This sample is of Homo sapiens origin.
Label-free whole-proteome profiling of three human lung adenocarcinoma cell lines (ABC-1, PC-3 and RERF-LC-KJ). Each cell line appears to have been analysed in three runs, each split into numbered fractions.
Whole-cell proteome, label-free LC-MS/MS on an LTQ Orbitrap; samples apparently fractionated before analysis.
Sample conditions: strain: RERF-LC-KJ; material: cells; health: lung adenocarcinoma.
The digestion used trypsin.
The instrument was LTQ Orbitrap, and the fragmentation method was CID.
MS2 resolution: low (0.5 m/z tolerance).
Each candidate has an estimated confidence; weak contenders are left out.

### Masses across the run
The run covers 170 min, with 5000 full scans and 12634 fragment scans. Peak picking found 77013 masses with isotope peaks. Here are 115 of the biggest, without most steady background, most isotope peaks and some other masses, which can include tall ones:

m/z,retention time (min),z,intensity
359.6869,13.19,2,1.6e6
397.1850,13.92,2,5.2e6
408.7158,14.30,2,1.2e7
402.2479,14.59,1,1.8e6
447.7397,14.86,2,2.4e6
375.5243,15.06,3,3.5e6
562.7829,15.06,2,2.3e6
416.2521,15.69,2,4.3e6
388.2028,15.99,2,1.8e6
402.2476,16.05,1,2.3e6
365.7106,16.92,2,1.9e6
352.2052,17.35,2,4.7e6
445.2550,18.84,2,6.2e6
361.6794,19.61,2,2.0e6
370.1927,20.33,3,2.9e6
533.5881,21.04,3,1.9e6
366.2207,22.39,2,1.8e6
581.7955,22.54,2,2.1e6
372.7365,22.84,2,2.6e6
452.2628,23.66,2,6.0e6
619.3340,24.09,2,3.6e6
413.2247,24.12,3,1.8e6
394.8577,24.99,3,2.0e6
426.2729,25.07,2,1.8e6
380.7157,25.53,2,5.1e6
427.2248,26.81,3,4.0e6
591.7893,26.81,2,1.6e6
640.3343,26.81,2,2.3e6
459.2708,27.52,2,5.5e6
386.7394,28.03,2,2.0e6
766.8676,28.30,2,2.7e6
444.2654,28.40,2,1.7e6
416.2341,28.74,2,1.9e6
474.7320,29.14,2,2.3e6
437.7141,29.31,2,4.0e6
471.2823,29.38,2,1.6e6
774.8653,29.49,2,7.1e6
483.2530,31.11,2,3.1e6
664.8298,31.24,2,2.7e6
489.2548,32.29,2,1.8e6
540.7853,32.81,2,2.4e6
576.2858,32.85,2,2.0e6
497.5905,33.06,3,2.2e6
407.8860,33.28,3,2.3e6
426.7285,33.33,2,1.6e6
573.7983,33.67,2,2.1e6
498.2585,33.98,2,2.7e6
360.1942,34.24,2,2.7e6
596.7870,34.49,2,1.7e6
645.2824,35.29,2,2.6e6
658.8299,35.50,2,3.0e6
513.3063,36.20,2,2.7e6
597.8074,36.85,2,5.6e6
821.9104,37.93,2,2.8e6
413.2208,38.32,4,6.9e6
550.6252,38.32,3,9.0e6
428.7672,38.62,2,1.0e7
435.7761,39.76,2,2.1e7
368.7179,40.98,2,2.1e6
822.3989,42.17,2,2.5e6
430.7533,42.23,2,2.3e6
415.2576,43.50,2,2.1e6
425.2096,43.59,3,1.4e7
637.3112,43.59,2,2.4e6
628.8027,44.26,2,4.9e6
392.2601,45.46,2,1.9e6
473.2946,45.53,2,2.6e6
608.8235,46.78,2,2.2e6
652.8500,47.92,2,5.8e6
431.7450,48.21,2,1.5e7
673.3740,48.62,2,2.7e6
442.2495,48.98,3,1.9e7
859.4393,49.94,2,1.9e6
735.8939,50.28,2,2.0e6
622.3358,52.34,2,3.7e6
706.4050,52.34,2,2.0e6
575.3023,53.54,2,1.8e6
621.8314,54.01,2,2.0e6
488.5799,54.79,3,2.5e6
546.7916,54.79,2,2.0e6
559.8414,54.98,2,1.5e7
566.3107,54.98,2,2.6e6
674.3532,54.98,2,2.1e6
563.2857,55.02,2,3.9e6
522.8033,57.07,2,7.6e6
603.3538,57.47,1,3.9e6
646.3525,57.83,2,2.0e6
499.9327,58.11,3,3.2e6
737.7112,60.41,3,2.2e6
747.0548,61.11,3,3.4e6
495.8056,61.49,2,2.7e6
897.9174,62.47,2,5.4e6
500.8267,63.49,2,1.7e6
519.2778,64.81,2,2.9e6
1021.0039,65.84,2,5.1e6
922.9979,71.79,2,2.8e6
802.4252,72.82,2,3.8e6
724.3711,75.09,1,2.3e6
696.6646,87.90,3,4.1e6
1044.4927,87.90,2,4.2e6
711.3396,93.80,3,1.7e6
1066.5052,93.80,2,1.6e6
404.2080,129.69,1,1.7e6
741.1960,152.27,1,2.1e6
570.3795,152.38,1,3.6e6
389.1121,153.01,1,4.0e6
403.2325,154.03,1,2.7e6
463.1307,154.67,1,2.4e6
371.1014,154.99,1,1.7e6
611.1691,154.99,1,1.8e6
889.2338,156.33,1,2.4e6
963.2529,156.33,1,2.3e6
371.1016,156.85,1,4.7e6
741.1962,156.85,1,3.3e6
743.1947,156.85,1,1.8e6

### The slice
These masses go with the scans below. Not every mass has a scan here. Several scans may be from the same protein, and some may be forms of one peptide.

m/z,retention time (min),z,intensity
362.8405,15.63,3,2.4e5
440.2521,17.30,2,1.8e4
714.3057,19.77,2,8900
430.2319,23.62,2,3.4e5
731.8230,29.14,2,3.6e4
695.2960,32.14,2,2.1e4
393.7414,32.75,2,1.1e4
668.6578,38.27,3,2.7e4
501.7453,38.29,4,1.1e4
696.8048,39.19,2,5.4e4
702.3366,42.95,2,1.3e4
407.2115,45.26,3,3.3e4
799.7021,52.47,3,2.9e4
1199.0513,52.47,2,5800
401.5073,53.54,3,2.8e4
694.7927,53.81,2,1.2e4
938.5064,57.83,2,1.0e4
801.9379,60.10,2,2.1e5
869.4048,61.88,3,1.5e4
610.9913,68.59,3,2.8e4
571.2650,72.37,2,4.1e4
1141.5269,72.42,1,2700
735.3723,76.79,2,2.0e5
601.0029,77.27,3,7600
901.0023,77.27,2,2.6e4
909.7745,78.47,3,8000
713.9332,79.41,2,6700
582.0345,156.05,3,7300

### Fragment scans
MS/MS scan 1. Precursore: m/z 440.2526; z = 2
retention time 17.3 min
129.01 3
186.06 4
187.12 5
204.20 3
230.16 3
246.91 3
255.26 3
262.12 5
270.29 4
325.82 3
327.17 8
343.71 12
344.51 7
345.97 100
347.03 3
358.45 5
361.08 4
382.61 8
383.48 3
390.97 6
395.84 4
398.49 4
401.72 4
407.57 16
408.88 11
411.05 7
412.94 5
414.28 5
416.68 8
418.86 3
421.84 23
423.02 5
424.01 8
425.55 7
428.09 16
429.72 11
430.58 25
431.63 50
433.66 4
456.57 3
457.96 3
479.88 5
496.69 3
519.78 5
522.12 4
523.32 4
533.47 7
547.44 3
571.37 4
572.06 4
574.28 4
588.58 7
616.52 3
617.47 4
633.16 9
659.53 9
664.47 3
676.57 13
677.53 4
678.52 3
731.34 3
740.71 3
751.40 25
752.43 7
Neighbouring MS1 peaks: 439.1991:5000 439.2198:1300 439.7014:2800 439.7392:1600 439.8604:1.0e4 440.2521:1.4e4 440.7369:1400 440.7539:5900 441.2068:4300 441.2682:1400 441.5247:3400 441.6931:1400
Matched peaks: none made
Rank 1: no reliable match

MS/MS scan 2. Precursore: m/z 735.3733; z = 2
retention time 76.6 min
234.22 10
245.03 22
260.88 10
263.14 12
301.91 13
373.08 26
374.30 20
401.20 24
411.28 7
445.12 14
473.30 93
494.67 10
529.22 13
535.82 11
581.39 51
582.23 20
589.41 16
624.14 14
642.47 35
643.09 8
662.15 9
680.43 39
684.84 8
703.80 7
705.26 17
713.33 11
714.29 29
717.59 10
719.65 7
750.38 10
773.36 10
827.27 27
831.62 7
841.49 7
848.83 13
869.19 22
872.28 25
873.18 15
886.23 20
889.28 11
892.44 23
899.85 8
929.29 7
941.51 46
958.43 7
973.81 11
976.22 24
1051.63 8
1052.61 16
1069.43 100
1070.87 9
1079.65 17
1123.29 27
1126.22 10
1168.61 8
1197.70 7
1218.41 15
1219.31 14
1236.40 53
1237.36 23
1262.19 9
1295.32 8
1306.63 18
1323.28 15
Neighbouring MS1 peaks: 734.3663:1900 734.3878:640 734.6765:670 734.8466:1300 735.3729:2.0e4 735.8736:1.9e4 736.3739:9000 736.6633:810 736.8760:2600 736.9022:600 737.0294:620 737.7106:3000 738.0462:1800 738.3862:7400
Matched peaks:
ion	m/z
y2	234.22
y5	581.39
y6	680.43
y7	827.27
y8	941.51
y9	1069.43
y10	1168.61
y11++	642.47
b3	301.91
b4	401.20
b5	529.22
b6	643.09
b8	889.28
b9	976.22
b10	1123.29
b11	1236.40
y9-H2O	1051.63
b8-NH3	872.28
b9-H2O	958.43
b11-H2O	1218.41
a4	373.08
y5 iso1	582.23
b8-NH3 iso1	873.18
b11-H2O iso1	1219.31
b11 iso1	1237.36
Rank 1: DADVQNFVSFISK
Probability correct: 99%
Source protein: Enoyl-CoA delta isomerase 1, mitochondrial (ECI1, P42126)

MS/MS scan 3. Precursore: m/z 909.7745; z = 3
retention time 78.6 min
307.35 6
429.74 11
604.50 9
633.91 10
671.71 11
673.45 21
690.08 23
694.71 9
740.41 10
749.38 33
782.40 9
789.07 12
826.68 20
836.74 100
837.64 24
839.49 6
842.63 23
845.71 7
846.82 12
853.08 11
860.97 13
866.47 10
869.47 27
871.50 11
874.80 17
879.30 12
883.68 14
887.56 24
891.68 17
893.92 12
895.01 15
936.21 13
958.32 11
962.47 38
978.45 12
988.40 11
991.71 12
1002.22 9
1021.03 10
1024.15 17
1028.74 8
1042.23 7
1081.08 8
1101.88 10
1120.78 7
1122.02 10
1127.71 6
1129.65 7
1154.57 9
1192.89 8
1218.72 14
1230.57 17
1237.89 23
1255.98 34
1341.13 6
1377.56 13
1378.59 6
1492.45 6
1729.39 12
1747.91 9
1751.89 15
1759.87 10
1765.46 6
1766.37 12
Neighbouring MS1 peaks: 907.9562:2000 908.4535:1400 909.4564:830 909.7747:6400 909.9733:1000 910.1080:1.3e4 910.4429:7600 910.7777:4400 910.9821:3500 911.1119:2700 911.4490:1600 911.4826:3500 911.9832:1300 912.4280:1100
Matched peaks:
ion	m/z
y9	962.47
y11	1120.78
y14++	749.38
b6	673.45
b9	988.40
b11	1230.57
b12	1377.56
b13	1492.45
b16++	883.68
b23++	1255.98
y14-H2O++	740.41
b8-H2O	871.50
b12 iso1	1378.59
Rank 1: MAPPIYTDVLEFDDGTPATM(ox)SQIAK
Probability correct: 90%
Source protein: Cytochrome c1, heme protein, mitochondrial (CYC1, P08574)

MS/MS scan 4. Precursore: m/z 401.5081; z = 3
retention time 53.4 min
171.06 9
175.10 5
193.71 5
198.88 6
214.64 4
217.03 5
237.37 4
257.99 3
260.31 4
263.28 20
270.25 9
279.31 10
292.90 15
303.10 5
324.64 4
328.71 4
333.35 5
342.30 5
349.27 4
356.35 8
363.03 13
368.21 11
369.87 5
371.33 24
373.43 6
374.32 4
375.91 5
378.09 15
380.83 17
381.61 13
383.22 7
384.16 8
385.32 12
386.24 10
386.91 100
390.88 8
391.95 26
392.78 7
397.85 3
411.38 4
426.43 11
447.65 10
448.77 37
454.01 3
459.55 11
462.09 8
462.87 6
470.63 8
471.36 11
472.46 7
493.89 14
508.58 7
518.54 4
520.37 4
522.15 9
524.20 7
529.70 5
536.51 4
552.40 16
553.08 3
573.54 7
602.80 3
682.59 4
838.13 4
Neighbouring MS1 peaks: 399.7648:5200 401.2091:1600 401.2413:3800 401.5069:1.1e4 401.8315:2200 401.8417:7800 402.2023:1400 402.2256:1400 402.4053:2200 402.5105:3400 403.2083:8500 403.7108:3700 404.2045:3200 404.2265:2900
Matched peaks:
ion	m/z
y4++	260.31
Rank 1: EYM(ox)ENEKDK isolated at M+1
Probability correct: 30%
Not ruled out: anything else 70%
Source protein: A-kinase anchor protein 9 (AKAP9, Q99996), if the peptide is right

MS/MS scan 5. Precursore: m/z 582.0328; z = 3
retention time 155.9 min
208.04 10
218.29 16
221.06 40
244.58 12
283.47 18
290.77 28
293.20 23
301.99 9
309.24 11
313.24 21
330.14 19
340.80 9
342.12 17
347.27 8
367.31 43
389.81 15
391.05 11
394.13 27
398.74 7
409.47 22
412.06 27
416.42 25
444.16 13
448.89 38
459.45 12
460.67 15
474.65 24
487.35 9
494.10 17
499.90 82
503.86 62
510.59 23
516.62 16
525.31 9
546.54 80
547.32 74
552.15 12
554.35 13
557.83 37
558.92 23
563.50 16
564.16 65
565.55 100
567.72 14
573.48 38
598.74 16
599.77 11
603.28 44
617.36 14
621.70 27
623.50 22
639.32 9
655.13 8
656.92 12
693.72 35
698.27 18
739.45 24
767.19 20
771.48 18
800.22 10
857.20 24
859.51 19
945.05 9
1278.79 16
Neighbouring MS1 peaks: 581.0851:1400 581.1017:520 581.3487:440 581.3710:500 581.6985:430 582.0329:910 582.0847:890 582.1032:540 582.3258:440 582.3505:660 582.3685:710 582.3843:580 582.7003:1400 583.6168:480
Matched peaks:
ion	m/z
y4	459.45
y5	546.54
y6	617.36
y6++	309.24
y11++	565.55
b10++	564.16
Rank 1: LIKFLALISKASNTPK
Probability correct: 95%
Source protein: LisH domain-containing protein ARMC9 (ARMC9, Q7Z3E5)

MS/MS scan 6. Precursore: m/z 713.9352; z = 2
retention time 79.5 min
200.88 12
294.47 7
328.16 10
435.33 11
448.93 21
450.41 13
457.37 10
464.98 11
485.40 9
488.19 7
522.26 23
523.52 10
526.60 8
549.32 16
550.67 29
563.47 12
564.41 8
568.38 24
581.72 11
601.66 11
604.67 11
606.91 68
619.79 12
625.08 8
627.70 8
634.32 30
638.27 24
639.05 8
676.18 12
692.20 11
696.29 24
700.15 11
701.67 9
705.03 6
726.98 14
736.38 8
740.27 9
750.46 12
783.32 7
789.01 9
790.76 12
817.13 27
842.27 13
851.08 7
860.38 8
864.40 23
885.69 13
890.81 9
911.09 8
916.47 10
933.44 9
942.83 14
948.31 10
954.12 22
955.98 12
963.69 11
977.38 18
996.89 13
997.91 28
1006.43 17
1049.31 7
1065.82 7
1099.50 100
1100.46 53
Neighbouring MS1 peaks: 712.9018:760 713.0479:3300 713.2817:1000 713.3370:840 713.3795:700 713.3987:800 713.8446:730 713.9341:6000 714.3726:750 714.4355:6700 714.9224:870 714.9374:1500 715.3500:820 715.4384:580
Matched peaks:
ion	m/z
y6	634.32
y11	1099.50
y12++	606.91
b3	328.16
b7	736.38
b9	864.40
b10	977.38
parent-H2O++	705.03
y11 iso1	1100.46
Rank 1: TIIPVLVGALSESK
Probability correct: 99%
Source protein: Protein MEMO1 (MEMO1, Q9Y316)

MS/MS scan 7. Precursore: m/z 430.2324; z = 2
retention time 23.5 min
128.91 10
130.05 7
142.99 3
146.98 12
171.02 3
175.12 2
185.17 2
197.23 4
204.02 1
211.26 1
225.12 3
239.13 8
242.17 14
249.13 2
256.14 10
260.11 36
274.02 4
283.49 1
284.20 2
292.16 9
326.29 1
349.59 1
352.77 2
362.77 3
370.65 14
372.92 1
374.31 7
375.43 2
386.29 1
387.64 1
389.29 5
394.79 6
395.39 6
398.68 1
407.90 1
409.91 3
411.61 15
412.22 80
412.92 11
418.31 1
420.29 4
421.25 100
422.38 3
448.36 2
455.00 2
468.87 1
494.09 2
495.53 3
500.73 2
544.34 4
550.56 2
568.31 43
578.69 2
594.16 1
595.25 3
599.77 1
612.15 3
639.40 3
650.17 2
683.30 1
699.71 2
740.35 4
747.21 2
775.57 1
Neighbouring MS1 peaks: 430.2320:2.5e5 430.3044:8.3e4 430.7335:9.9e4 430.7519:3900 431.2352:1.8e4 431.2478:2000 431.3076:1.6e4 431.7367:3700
Matched peaks: none made
Rank 1: unassigned

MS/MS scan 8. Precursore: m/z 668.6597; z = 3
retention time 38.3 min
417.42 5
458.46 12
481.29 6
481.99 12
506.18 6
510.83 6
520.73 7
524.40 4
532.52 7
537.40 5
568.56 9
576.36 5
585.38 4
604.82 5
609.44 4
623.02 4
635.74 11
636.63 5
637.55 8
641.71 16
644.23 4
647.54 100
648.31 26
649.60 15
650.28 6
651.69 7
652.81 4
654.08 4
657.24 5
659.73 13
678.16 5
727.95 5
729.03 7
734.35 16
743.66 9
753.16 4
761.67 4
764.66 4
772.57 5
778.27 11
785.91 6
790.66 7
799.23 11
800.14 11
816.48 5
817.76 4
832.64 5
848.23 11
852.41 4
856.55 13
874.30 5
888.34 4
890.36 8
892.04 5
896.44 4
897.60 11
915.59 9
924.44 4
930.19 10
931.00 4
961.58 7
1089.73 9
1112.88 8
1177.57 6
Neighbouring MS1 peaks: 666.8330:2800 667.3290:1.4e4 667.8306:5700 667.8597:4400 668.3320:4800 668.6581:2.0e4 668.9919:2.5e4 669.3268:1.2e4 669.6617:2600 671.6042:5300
Matched peaks:
ion	m/z
y5	649.60
y6	778.27
y7	915.59
y7++	458.46
y10++	635.74
b3	417.42
b4	532.52
b6	734.35
b8	961.58
b8++	481.29
b9	1089.73
y7-H2O	897.60
Rank 1: RPYDSDNLQHEELLM(ox)K
Probability correct: 99%
Source protein: ELMO domain-containing protein 2 (ELMOD2, Q8IZ81)

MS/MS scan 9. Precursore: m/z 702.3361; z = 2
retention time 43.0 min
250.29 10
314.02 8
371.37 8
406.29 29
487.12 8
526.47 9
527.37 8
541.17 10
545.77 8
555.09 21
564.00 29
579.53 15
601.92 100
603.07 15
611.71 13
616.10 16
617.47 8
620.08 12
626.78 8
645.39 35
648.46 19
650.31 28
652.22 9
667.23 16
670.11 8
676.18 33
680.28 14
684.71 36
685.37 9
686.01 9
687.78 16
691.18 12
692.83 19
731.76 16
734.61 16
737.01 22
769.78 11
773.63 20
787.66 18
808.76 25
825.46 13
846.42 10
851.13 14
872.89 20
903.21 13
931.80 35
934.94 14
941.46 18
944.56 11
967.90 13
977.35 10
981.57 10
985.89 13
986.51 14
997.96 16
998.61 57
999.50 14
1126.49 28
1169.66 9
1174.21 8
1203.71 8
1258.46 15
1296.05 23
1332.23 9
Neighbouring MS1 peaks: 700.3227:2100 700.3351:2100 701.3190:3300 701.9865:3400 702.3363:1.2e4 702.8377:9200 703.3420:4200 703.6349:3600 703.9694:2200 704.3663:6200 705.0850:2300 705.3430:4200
Matched peaks:
ion	m/z
y5	579.53
y6	680.28
y9	941.46
y10	998.61
y11	1126.49
y11++	564.00
y12++	645.39
b3	406.29
b6	667.23
b8	825.46
b6-NH3	650.31
a2	250.29
y10 iso1	999.50
Rank 1: NYQGGFGTTLM(ox)AK
Probability correct: 99%
Source protein: 3-hydroxyisobutyrate dehydrogenase, mitochondrial (HIBADH, P31937)

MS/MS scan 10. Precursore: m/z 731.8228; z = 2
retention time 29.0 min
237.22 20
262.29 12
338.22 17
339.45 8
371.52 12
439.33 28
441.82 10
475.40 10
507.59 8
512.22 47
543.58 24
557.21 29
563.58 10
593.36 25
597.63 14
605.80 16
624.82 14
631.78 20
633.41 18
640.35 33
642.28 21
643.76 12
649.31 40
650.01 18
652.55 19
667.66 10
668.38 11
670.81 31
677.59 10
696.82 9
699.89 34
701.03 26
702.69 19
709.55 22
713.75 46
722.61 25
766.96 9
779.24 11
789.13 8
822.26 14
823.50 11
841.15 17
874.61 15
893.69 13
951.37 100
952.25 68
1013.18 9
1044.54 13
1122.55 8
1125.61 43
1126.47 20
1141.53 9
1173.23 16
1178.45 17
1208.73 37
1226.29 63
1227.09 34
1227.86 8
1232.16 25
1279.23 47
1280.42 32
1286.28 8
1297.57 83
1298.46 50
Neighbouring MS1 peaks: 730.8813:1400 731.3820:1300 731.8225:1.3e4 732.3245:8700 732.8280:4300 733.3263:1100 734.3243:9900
Matched peaks:
ion	m/z
y2	237.22
y3	338.22
y4	512.22
y7	841.15
y9	1013.18
y10	1141.53
b8	822.26
b9	951.37
b10	1125.61
b12	1297.57
b12++	649.31
b9 iso1	952.25
b10 iso1	1126.47
b12 iso1	1298.46
Rank 1: ALHQGDSLEC[+71.0371]TAM[+15.9949]
Probability correct: 90%
Source protein: Coatomer subunit epsilon (COPE, O14579)

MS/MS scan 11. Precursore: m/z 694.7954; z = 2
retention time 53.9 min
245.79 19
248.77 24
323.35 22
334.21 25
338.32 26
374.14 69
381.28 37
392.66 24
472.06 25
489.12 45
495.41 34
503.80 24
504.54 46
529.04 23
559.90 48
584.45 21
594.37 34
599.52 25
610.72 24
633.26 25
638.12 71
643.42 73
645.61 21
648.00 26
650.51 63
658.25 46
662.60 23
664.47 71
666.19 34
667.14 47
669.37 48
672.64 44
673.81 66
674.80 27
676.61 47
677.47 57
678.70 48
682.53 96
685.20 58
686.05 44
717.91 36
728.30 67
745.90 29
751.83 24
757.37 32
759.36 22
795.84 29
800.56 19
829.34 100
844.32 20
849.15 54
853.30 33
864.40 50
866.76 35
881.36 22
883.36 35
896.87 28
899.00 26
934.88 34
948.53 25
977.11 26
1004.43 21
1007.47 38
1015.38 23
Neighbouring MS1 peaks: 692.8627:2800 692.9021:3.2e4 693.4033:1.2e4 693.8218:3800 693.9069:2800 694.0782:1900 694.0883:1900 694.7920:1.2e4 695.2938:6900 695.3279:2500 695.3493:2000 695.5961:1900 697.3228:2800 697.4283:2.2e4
Matched peaks:
ion	m/z
y3	381.28
y5	643.42
y7	829.34
y9	1015.38
b3	374.14
b4	489.12
Rank 1: (ac)-MEADASVDM(ox)FSK
Probability correct: 90%
Source protein: Thioredoxin domain-containing protein 9 (TXNDC9, O14530)

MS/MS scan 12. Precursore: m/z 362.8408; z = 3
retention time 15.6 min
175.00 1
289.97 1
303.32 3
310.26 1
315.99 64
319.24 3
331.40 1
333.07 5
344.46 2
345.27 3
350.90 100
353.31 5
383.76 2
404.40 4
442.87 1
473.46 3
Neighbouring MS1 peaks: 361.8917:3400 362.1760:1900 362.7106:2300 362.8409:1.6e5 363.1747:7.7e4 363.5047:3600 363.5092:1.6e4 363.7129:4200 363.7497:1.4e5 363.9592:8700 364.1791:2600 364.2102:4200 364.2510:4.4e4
Matched peaks:
ion	m/z
y6++ or b7++	350.90
Rank 1: TTSPSPEPDR
Probability correct: 65%
Not ruled out: anything else 35%
Source protein: Cas scaffolding protein family member 4 (CASS4, Q9NQ75), if the peptide is right

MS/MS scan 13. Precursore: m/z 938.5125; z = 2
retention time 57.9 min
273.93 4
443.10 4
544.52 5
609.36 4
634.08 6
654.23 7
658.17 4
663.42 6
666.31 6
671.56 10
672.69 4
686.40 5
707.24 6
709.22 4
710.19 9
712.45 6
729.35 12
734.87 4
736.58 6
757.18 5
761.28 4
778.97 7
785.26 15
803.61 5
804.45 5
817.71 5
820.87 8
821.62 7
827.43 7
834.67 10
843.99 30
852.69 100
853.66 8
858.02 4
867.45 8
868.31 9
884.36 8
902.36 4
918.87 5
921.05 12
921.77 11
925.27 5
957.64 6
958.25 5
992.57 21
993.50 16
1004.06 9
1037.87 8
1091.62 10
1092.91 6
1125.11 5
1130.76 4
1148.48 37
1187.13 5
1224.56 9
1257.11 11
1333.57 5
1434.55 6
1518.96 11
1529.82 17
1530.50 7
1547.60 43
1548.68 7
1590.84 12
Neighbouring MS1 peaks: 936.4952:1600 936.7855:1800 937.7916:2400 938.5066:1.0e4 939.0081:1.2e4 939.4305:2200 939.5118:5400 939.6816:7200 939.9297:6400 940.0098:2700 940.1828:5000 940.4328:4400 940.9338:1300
Matched peaks:
ion	m/z
y6	671.56
y9	992.57
y10	1091.62
y11	1148.48
b8	785.26
b9	884.36
b13	1333.57
b14	1434.55
b15	1547.60
b16++	852.69
y6-NH3	654.23
b7-H2O	710.19
b9-NH3	867.45
b15-H2O	1529.82
a8	757.18
y6 iso1	672.69
y9 iso1	993.50
Rank 1: VNNSSLIGVGYTQTLRPG
Probability correct: 90%
Source protein: Non-selective voltage-gated ion channel VDAC2 (VDAC2, P45880)

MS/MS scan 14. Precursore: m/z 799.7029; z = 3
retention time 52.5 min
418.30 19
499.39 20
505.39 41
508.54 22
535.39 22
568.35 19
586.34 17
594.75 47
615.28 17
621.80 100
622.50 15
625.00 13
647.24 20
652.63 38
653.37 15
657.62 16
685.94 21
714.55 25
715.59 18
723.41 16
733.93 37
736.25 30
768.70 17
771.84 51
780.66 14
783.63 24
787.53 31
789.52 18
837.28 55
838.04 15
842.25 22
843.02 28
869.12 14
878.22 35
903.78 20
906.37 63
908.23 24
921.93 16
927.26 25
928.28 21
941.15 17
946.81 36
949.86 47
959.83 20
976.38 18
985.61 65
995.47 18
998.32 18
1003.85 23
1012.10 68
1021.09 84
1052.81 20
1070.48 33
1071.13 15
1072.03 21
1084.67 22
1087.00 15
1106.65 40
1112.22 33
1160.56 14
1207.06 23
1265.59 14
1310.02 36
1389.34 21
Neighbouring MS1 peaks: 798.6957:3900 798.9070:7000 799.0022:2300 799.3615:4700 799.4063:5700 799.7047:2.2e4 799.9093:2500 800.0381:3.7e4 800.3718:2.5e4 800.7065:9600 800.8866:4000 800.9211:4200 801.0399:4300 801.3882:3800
Matched peaks:
ion	m/z
y3	418.30
y4	505.39
y7	837.28
y8	908.23
y9	995.47
y18++	878.22
y19++	906.37
y20++	949.86
y21++	985.61
y22++	1021.09
y23++	1070.48
b6	499.39
b7	586.34
b9	714.55
b14++	535.39
b22++	946.81
b25++	1112.22
b7-H2O	568.35
y14++ or b18-H2O++	736.25
Rank 1: GEAVAASGAAAAAAFGESAGQM(ox)SNER
Probability correct: 99%
Source protein: Protein FAM177A1 (FAM177A1, Q8N128)

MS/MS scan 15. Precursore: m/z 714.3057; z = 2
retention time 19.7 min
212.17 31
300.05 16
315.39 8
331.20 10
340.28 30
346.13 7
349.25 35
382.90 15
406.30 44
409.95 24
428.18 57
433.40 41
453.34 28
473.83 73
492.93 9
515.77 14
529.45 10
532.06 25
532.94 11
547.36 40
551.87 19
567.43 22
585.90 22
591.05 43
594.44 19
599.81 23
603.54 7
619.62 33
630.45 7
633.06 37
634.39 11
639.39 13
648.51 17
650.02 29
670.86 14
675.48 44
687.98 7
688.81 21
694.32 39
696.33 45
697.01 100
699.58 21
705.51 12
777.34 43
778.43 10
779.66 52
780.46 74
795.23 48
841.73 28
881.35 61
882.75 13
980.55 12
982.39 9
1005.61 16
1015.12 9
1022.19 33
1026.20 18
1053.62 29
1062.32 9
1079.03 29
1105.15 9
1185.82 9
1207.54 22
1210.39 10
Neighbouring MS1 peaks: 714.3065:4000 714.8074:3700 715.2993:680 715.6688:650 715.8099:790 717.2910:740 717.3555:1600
Matched peaks:
ion	m/z
y3	349.25
y4	406.30
y6	633.06
y7	780.46
y8	881.35
y9	982.39
y10	1053.62
b6	547.36
b8	795.23
b10	1022.19
y3-H2O	331.20
b3-H2O	300.05
b5-H2O	428.18
b7-H2O	630.45
b8-H2O	777.34
b11-NH3	1062.32
parent-H2O++	705.51
b8-H2O iso1	778.43
Rank 1: DDSGATTM(ox)NIGSDK
Probability correct: 99%
Source protein: Coiled-coil domain-containing protein 43 (CCDC43, Q96MW1)

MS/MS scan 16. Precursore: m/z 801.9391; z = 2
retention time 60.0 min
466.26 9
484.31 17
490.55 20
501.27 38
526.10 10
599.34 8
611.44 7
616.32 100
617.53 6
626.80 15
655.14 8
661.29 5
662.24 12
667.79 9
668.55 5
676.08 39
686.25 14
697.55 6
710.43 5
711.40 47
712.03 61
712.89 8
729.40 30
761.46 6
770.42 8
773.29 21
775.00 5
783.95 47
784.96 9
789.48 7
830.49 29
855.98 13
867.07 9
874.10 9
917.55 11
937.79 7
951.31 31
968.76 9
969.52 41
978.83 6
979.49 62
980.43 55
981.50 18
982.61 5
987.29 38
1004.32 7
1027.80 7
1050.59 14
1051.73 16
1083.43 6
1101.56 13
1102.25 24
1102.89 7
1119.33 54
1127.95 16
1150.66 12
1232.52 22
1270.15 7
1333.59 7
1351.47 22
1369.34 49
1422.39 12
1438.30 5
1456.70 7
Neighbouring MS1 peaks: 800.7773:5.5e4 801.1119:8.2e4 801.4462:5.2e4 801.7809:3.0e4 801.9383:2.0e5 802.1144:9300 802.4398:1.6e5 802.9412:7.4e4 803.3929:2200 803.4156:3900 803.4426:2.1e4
Matched peaks:
ion	m/z
y5	501.27
y6	616.32
y7	729.40
y8	830.49
y9	917.55
y10	1004.32
y11	1119.33
y12	1232.52
b5	484.31
b6	599.34
b7	686.25
b8	773.29
b9	874.10
b10	987.29
b15	1456.70
b5-H2O	466.26
b14-H2O	1351.47
Rank 1: GSLLIDSSTIDPAVSK
Probability correct: 99%
Source protein: 3-hydroxyisobutyrate dehydrogenase, mitochondrial (HIBADH, P31937)

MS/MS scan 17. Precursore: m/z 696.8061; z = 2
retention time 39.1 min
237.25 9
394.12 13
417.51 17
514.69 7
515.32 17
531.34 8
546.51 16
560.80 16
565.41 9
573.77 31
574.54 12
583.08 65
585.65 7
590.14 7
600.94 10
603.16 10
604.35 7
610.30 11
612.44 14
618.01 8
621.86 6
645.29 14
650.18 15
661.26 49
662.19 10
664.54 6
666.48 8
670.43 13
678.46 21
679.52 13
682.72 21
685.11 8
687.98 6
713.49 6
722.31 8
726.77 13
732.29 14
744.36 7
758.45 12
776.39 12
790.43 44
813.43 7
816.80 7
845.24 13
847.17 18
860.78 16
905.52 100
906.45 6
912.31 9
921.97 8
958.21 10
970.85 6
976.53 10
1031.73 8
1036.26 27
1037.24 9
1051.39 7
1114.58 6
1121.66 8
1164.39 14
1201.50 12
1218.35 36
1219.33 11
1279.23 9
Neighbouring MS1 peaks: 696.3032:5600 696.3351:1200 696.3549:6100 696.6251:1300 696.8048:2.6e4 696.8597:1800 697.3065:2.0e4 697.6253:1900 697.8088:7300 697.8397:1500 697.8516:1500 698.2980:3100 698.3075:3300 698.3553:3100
Matched peaks:
ion	m/z
y4	546.51
y5	661.26
y6	790.43
y7	905.52
y8	1036.26
y9	1164.39
y9++	583.08
b5	603.16
b6	732.29
b7	847.17
b8	976.53
b10	1218.35
y9-H2O++	573.77
b8-H2O	958.21
b10-NH3	1201.50
parent-H2O++	687.98
y5 iso1	662.19
y7 iso1	906.45
y8 iso1	1037.24
b10 iso1	1219.33
Rank 1: LDQMDEDELER
Probability correct: 99%
Source protein: Thioredoxin domain-containing protein 9 (TXNDC9, O14530)

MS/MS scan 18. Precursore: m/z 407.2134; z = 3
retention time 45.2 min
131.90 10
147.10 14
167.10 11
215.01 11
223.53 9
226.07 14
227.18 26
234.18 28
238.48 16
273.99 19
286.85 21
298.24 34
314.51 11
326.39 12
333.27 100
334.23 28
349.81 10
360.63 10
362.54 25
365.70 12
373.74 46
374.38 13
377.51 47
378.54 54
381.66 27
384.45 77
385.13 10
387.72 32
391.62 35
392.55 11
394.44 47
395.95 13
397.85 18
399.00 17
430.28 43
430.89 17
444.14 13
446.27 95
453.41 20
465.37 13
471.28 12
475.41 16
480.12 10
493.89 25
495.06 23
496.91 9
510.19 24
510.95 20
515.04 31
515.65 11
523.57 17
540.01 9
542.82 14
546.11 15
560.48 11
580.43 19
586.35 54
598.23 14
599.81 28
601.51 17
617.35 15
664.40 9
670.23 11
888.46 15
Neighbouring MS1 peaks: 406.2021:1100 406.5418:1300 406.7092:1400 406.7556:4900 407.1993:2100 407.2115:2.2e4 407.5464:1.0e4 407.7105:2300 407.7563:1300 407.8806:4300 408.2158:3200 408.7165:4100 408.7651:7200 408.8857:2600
Matched peaks:
ion	m/z
y1	147.10
y2	234.18
y3	333.27
y3++	167.10
y4	446.27
y6++	384.45
y8++	510.19
y9+++	378.54
b4++	227.18
b6++	387.72
b7++	444.14
b8++	493.89
Rank 1: SIHDFC[+71.0371]LVSK
Probability correct: 90%
Source protein: Kunitz-type protease inhibitor 2 (SPINT2, O43291)

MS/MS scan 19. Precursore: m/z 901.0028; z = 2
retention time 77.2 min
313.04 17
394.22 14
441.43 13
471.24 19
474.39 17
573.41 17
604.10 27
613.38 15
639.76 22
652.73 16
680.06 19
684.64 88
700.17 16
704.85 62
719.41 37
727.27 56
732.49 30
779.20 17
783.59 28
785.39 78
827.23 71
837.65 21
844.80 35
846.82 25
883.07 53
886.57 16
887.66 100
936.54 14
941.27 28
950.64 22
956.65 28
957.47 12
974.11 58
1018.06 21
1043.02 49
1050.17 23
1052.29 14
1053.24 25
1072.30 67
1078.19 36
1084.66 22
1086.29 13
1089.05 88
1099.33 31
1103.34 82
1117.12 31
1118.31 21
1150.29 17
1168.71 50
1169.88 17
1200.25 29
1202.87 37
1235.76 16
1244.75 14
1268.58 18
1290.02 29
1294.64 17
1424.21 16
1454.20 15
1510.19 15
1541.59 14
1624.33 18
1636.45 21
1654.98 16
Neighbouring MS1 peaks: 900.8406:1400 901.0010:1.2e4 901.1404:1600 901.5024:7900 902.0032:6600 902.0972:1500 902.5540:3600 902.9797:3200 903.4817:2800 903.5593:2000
Matched peaks:
ion	m/z
y4	474.39
y6	684.64
y7	785.39
y9	956.65
y11	1202.87
y12	1290.02
b4	313.04
b6	441.43
b18	1654.98
y9 iso1	957.47
Rank 1: GAIAGAASVFGNTPLDVIK
Probability correct: 99%
Source protein: Tricarboxylate transport protein, mitochondrial (SLC25A1, P53007)

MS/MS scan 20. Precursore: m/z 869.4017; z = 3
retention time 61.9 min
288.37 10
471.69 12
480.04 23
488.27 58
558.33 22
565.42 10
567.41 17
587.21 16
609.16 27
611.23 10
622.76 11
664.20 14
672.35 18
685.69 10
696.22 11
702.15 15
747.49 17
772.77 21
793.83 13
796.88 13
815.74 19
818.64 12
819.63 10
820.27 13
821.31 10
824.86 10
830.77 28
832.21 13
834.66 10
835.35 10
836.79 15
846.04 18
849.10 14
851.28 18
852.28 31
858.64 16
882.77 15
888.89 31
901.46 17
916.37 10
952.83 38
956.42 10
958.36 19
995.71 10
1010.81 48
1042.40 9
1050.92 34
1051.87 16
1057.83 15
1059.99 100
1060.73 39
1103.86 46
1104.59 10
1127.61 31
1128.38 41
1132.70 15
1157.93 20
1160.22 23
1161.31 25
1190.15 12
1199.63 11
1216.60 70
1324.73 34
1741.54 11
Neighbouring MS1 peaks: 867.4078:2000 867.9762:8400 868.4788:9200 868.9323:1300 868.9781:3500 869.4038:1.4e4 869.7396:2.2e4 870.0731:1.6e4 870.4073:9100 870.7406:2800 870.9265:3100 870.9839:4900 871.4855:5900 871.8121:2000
Matched peaks:
ion	m/z
y2	288.37
y4	488.27
y5	587.21
y9	1132.70
y11++	696.22
y18++	1157.93
b9++	609.16
b13++	888.89
b14++	952.83
b15++	1010.81
b16++	1059.99
b17++	1103.86
b18++	1160.22
b16-H2O++	1050.92
b7++ or y8++	480.04
b12++ or y13++	824.86
b7 or y8	958.36
b9 or b19++	1216.60
Rank 1: EYLQTHWEEEEC[+71.0371]QQDVSLLR
Probability correct: 90%
Source protein: Enolase-phosphatase E1 (ENOPH1, Q9UHY7)

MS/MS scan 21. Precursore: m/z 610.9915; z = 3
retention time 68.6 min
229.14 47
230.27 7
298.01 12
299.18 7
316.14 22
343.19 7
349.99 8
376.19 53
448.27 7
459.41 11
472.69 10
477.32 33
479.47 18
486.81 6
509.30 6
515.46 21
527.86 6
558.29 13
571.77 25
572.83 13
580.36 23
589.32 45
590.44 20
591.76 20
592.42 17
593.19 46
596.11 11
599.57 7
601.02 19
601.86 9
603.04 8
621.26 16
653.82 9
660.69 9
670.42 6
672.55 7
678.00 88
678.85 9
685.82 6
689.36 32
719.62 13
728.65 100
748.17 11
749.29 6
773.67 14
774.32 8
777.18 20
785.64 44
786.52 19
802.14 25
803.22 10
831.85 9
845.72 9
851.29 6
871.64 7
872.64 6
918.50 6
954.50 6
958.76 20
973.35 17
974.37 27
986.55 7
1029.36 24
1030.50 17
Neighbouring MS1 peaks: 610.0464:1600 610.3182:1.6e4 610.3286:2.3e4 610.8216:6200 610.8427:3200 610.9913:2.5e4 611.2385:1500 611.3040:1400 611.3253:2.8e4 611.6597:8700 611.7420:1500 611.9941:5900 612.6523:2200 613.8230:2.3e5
Matched peaks: none made
Rank 1: unidentified

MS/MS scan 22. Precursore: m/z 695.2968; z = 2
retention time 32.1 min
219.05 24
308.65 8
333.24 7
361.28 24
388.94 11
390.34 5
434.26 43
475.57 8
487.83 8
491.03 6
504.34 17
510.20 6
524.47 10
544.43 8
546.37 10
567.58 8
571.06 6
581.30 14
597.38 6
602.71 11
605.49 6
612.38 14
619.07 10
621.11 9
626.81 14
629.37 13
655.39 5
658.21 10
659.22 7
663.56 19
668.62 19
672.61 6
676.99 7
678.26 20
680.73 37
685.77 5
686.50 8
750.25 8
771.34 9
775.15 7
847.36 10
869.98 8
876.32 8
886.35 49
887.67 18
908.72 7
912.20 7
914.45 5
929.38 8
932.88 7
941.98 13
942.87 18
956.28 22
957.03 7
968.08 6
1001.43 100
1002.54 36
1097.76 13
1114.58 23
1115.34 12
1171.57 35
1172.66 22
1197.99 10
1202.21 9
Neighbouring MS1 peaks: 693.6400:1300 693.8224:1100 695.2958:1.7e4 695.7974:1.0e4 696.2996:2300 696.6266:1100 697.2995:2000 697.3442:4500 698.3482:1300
Matched peaks:
ion	m/z
y3	333.24
y4	434.26
y5	597.38
y6	771.34
y7	886.35
y8	1001.43
y9	1114.58
y10	1171.57
b2	219.05
b5	504.34
b6	619.07
b8	956.28
b7-H2O	775.15
a4	361.28
parent-H2O++	686.50
y8 iso1	1002.54
y10 iso1	1172.66
Rank 1: M[+15.9949]AGIDDC[+71.0371]YTSAR
Probability correct: 90%
Source protein: Small ribosomal subunit protein uS5 (RPS2, P15880)

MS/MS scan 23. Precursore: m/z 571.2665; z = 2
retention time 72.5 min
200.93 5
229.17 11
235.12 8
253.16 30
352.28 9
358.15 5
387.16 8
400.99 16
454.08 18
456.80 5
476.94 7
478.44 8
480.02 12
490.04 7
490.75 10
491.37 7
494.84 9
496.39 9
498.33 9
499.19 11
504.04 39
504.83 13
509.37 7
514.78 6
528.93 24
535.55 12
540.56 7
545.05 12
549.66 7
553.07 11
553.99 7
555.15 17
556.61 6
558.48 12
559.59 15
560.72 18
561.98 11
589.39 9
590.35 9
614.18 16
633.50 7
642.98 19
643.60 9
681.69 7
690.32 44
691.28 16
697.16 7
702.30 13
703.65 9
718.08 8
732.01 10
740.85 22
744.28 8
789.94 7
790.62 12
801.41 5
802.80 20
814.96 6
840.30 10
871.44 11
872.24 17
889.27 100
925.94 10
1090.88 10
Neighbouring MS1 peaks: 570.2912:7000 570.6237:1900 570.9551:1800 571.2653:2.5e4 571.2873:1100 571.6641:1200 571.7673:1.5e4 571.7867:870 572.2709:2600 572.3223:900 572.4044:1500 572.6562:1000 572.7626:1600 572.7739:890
Compared with scan 2, the neutral mass is about 328.21 Da lighter. Shared peaks include scan 2's b4, b5, b6 and b8. Moved by the same mass: that scan's y5 to 253.16 (y2 here), y6 to 352.28 (y3 here), y7 to 499.19 (y4 here), y10 to 840.30 (y7 here).
Matched peaks:
ion	m/z
y2	253.16
y3	352.28
y4	499.19
y7	840.30
b4	400.99
b5	528.93
b6	642.98
b8	889.27
y2-H2O	235.12
b8-NH3	872.24
parent-H2O++	561.98
Rank 1: DADVQNFVSF
Probability correct: 99%
Source protein: Enoyl-CoA delta isomerase 1, mitochondrial (ECI1, P42126)

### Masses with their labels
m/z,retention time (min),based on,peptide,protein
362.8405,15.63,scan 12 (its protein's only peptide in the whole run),TTSPSPEPDR (uncertain),"CASS4, if the peptide is right (rests on one peptide)"
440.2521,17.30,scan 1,unknown,-
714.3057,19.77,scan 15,DDSGATTM(ox)NIGSDK,CCDC43
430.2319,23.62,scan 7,unknown,-
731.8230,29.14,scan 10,ALHQGDSLEC[+71.0371]TAM[+15.9949],COPE
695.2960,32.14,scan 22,M[+15.9949]AGIDDC[+71.0371]YTSAR,RPS2
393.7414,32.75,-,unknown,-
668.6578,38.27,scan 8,RPYDSDNLQHEELLM(ox)K,ELMOD2
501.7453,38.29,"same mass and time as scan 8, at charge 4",RPYDSDNLQHEELLM(ox)K,ELMOD2
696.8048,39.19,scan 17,LDQMDEDELER,TXNDC9
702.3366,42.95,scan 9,NYQGGFGTTLM(ox)AK,HIBADH
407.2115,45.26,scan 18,SIHDFC[+71.0371]LVSK,SPINT2
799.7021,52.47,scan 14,GEAVAASGAAAAAAFGESAGQM(ox)SNER,FAM177A1
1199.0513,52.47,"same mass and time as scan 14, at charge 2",GEAVAASGAAAAAAFGESAGQM(ox)SNER,FAM177A1
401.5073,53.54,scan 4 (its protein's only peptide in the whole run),EYM(ox)ENEKDK isolated at M+1 (only a guess),"AKAP9, if the peptide is right (rests on one peptide)"
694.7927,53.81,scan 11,(ac)-MEADASVDM(ox)FSK,TXNDC9
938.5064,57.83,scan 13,VNNSSLIGVGYTQTLRPG,VDAC2
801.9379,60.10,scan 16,GSLLIDSSTIDPAVSK,HIBADH
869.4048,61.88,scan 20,EYLQTHWEEEEC[+71.0371]QQDVSLLR,ENOPH1
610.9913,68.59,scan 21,unknown,-
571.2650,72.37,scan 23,DADVQNFVSF,ECI1
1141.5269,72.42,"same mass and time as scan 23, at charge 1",DADVQNFVSF,ECI1
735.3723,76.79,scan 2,DADVQNFVSFISK,ECI1
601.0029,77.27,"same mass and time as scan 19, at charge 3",GAIAGAASVFGNTPLDVIK,SLC25A1
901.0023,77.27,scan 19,GAIAGAASVFGNTPLDVIK,SLC25A1
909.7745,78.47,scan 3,MAPPIYTDVLEFDDGTPATM(ox)SQIAK,CYC1
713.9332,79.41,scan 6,TIIPVLVGALSESK,MEMO1
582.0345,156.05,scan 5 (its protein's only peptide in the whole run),LIKFLALISKASNTPK,ARMC9 (rests on one peptide)

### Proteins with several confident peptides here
- Scans 2 and 23: 2 peptides of Enoyl-CoA delta isomerase 1, mitochondrial (ECI1, P42126). These scans cover residues 271-283 of its 302 residues.
- Scans 9 and 16: 2 peptides of 3-hydroxyisobutyrate dehydrogenase, mitochondrial (HIBADH, P31937). These scans cover residues 126-141 and 272-284 of its 336 residues.
- Scans 11 and 17: 2 peptides of Thioredoxin domain-containing protein 9 (TXNDC9, O14530). These scans cover residues 1-12 and 36-46 of its 226 residues.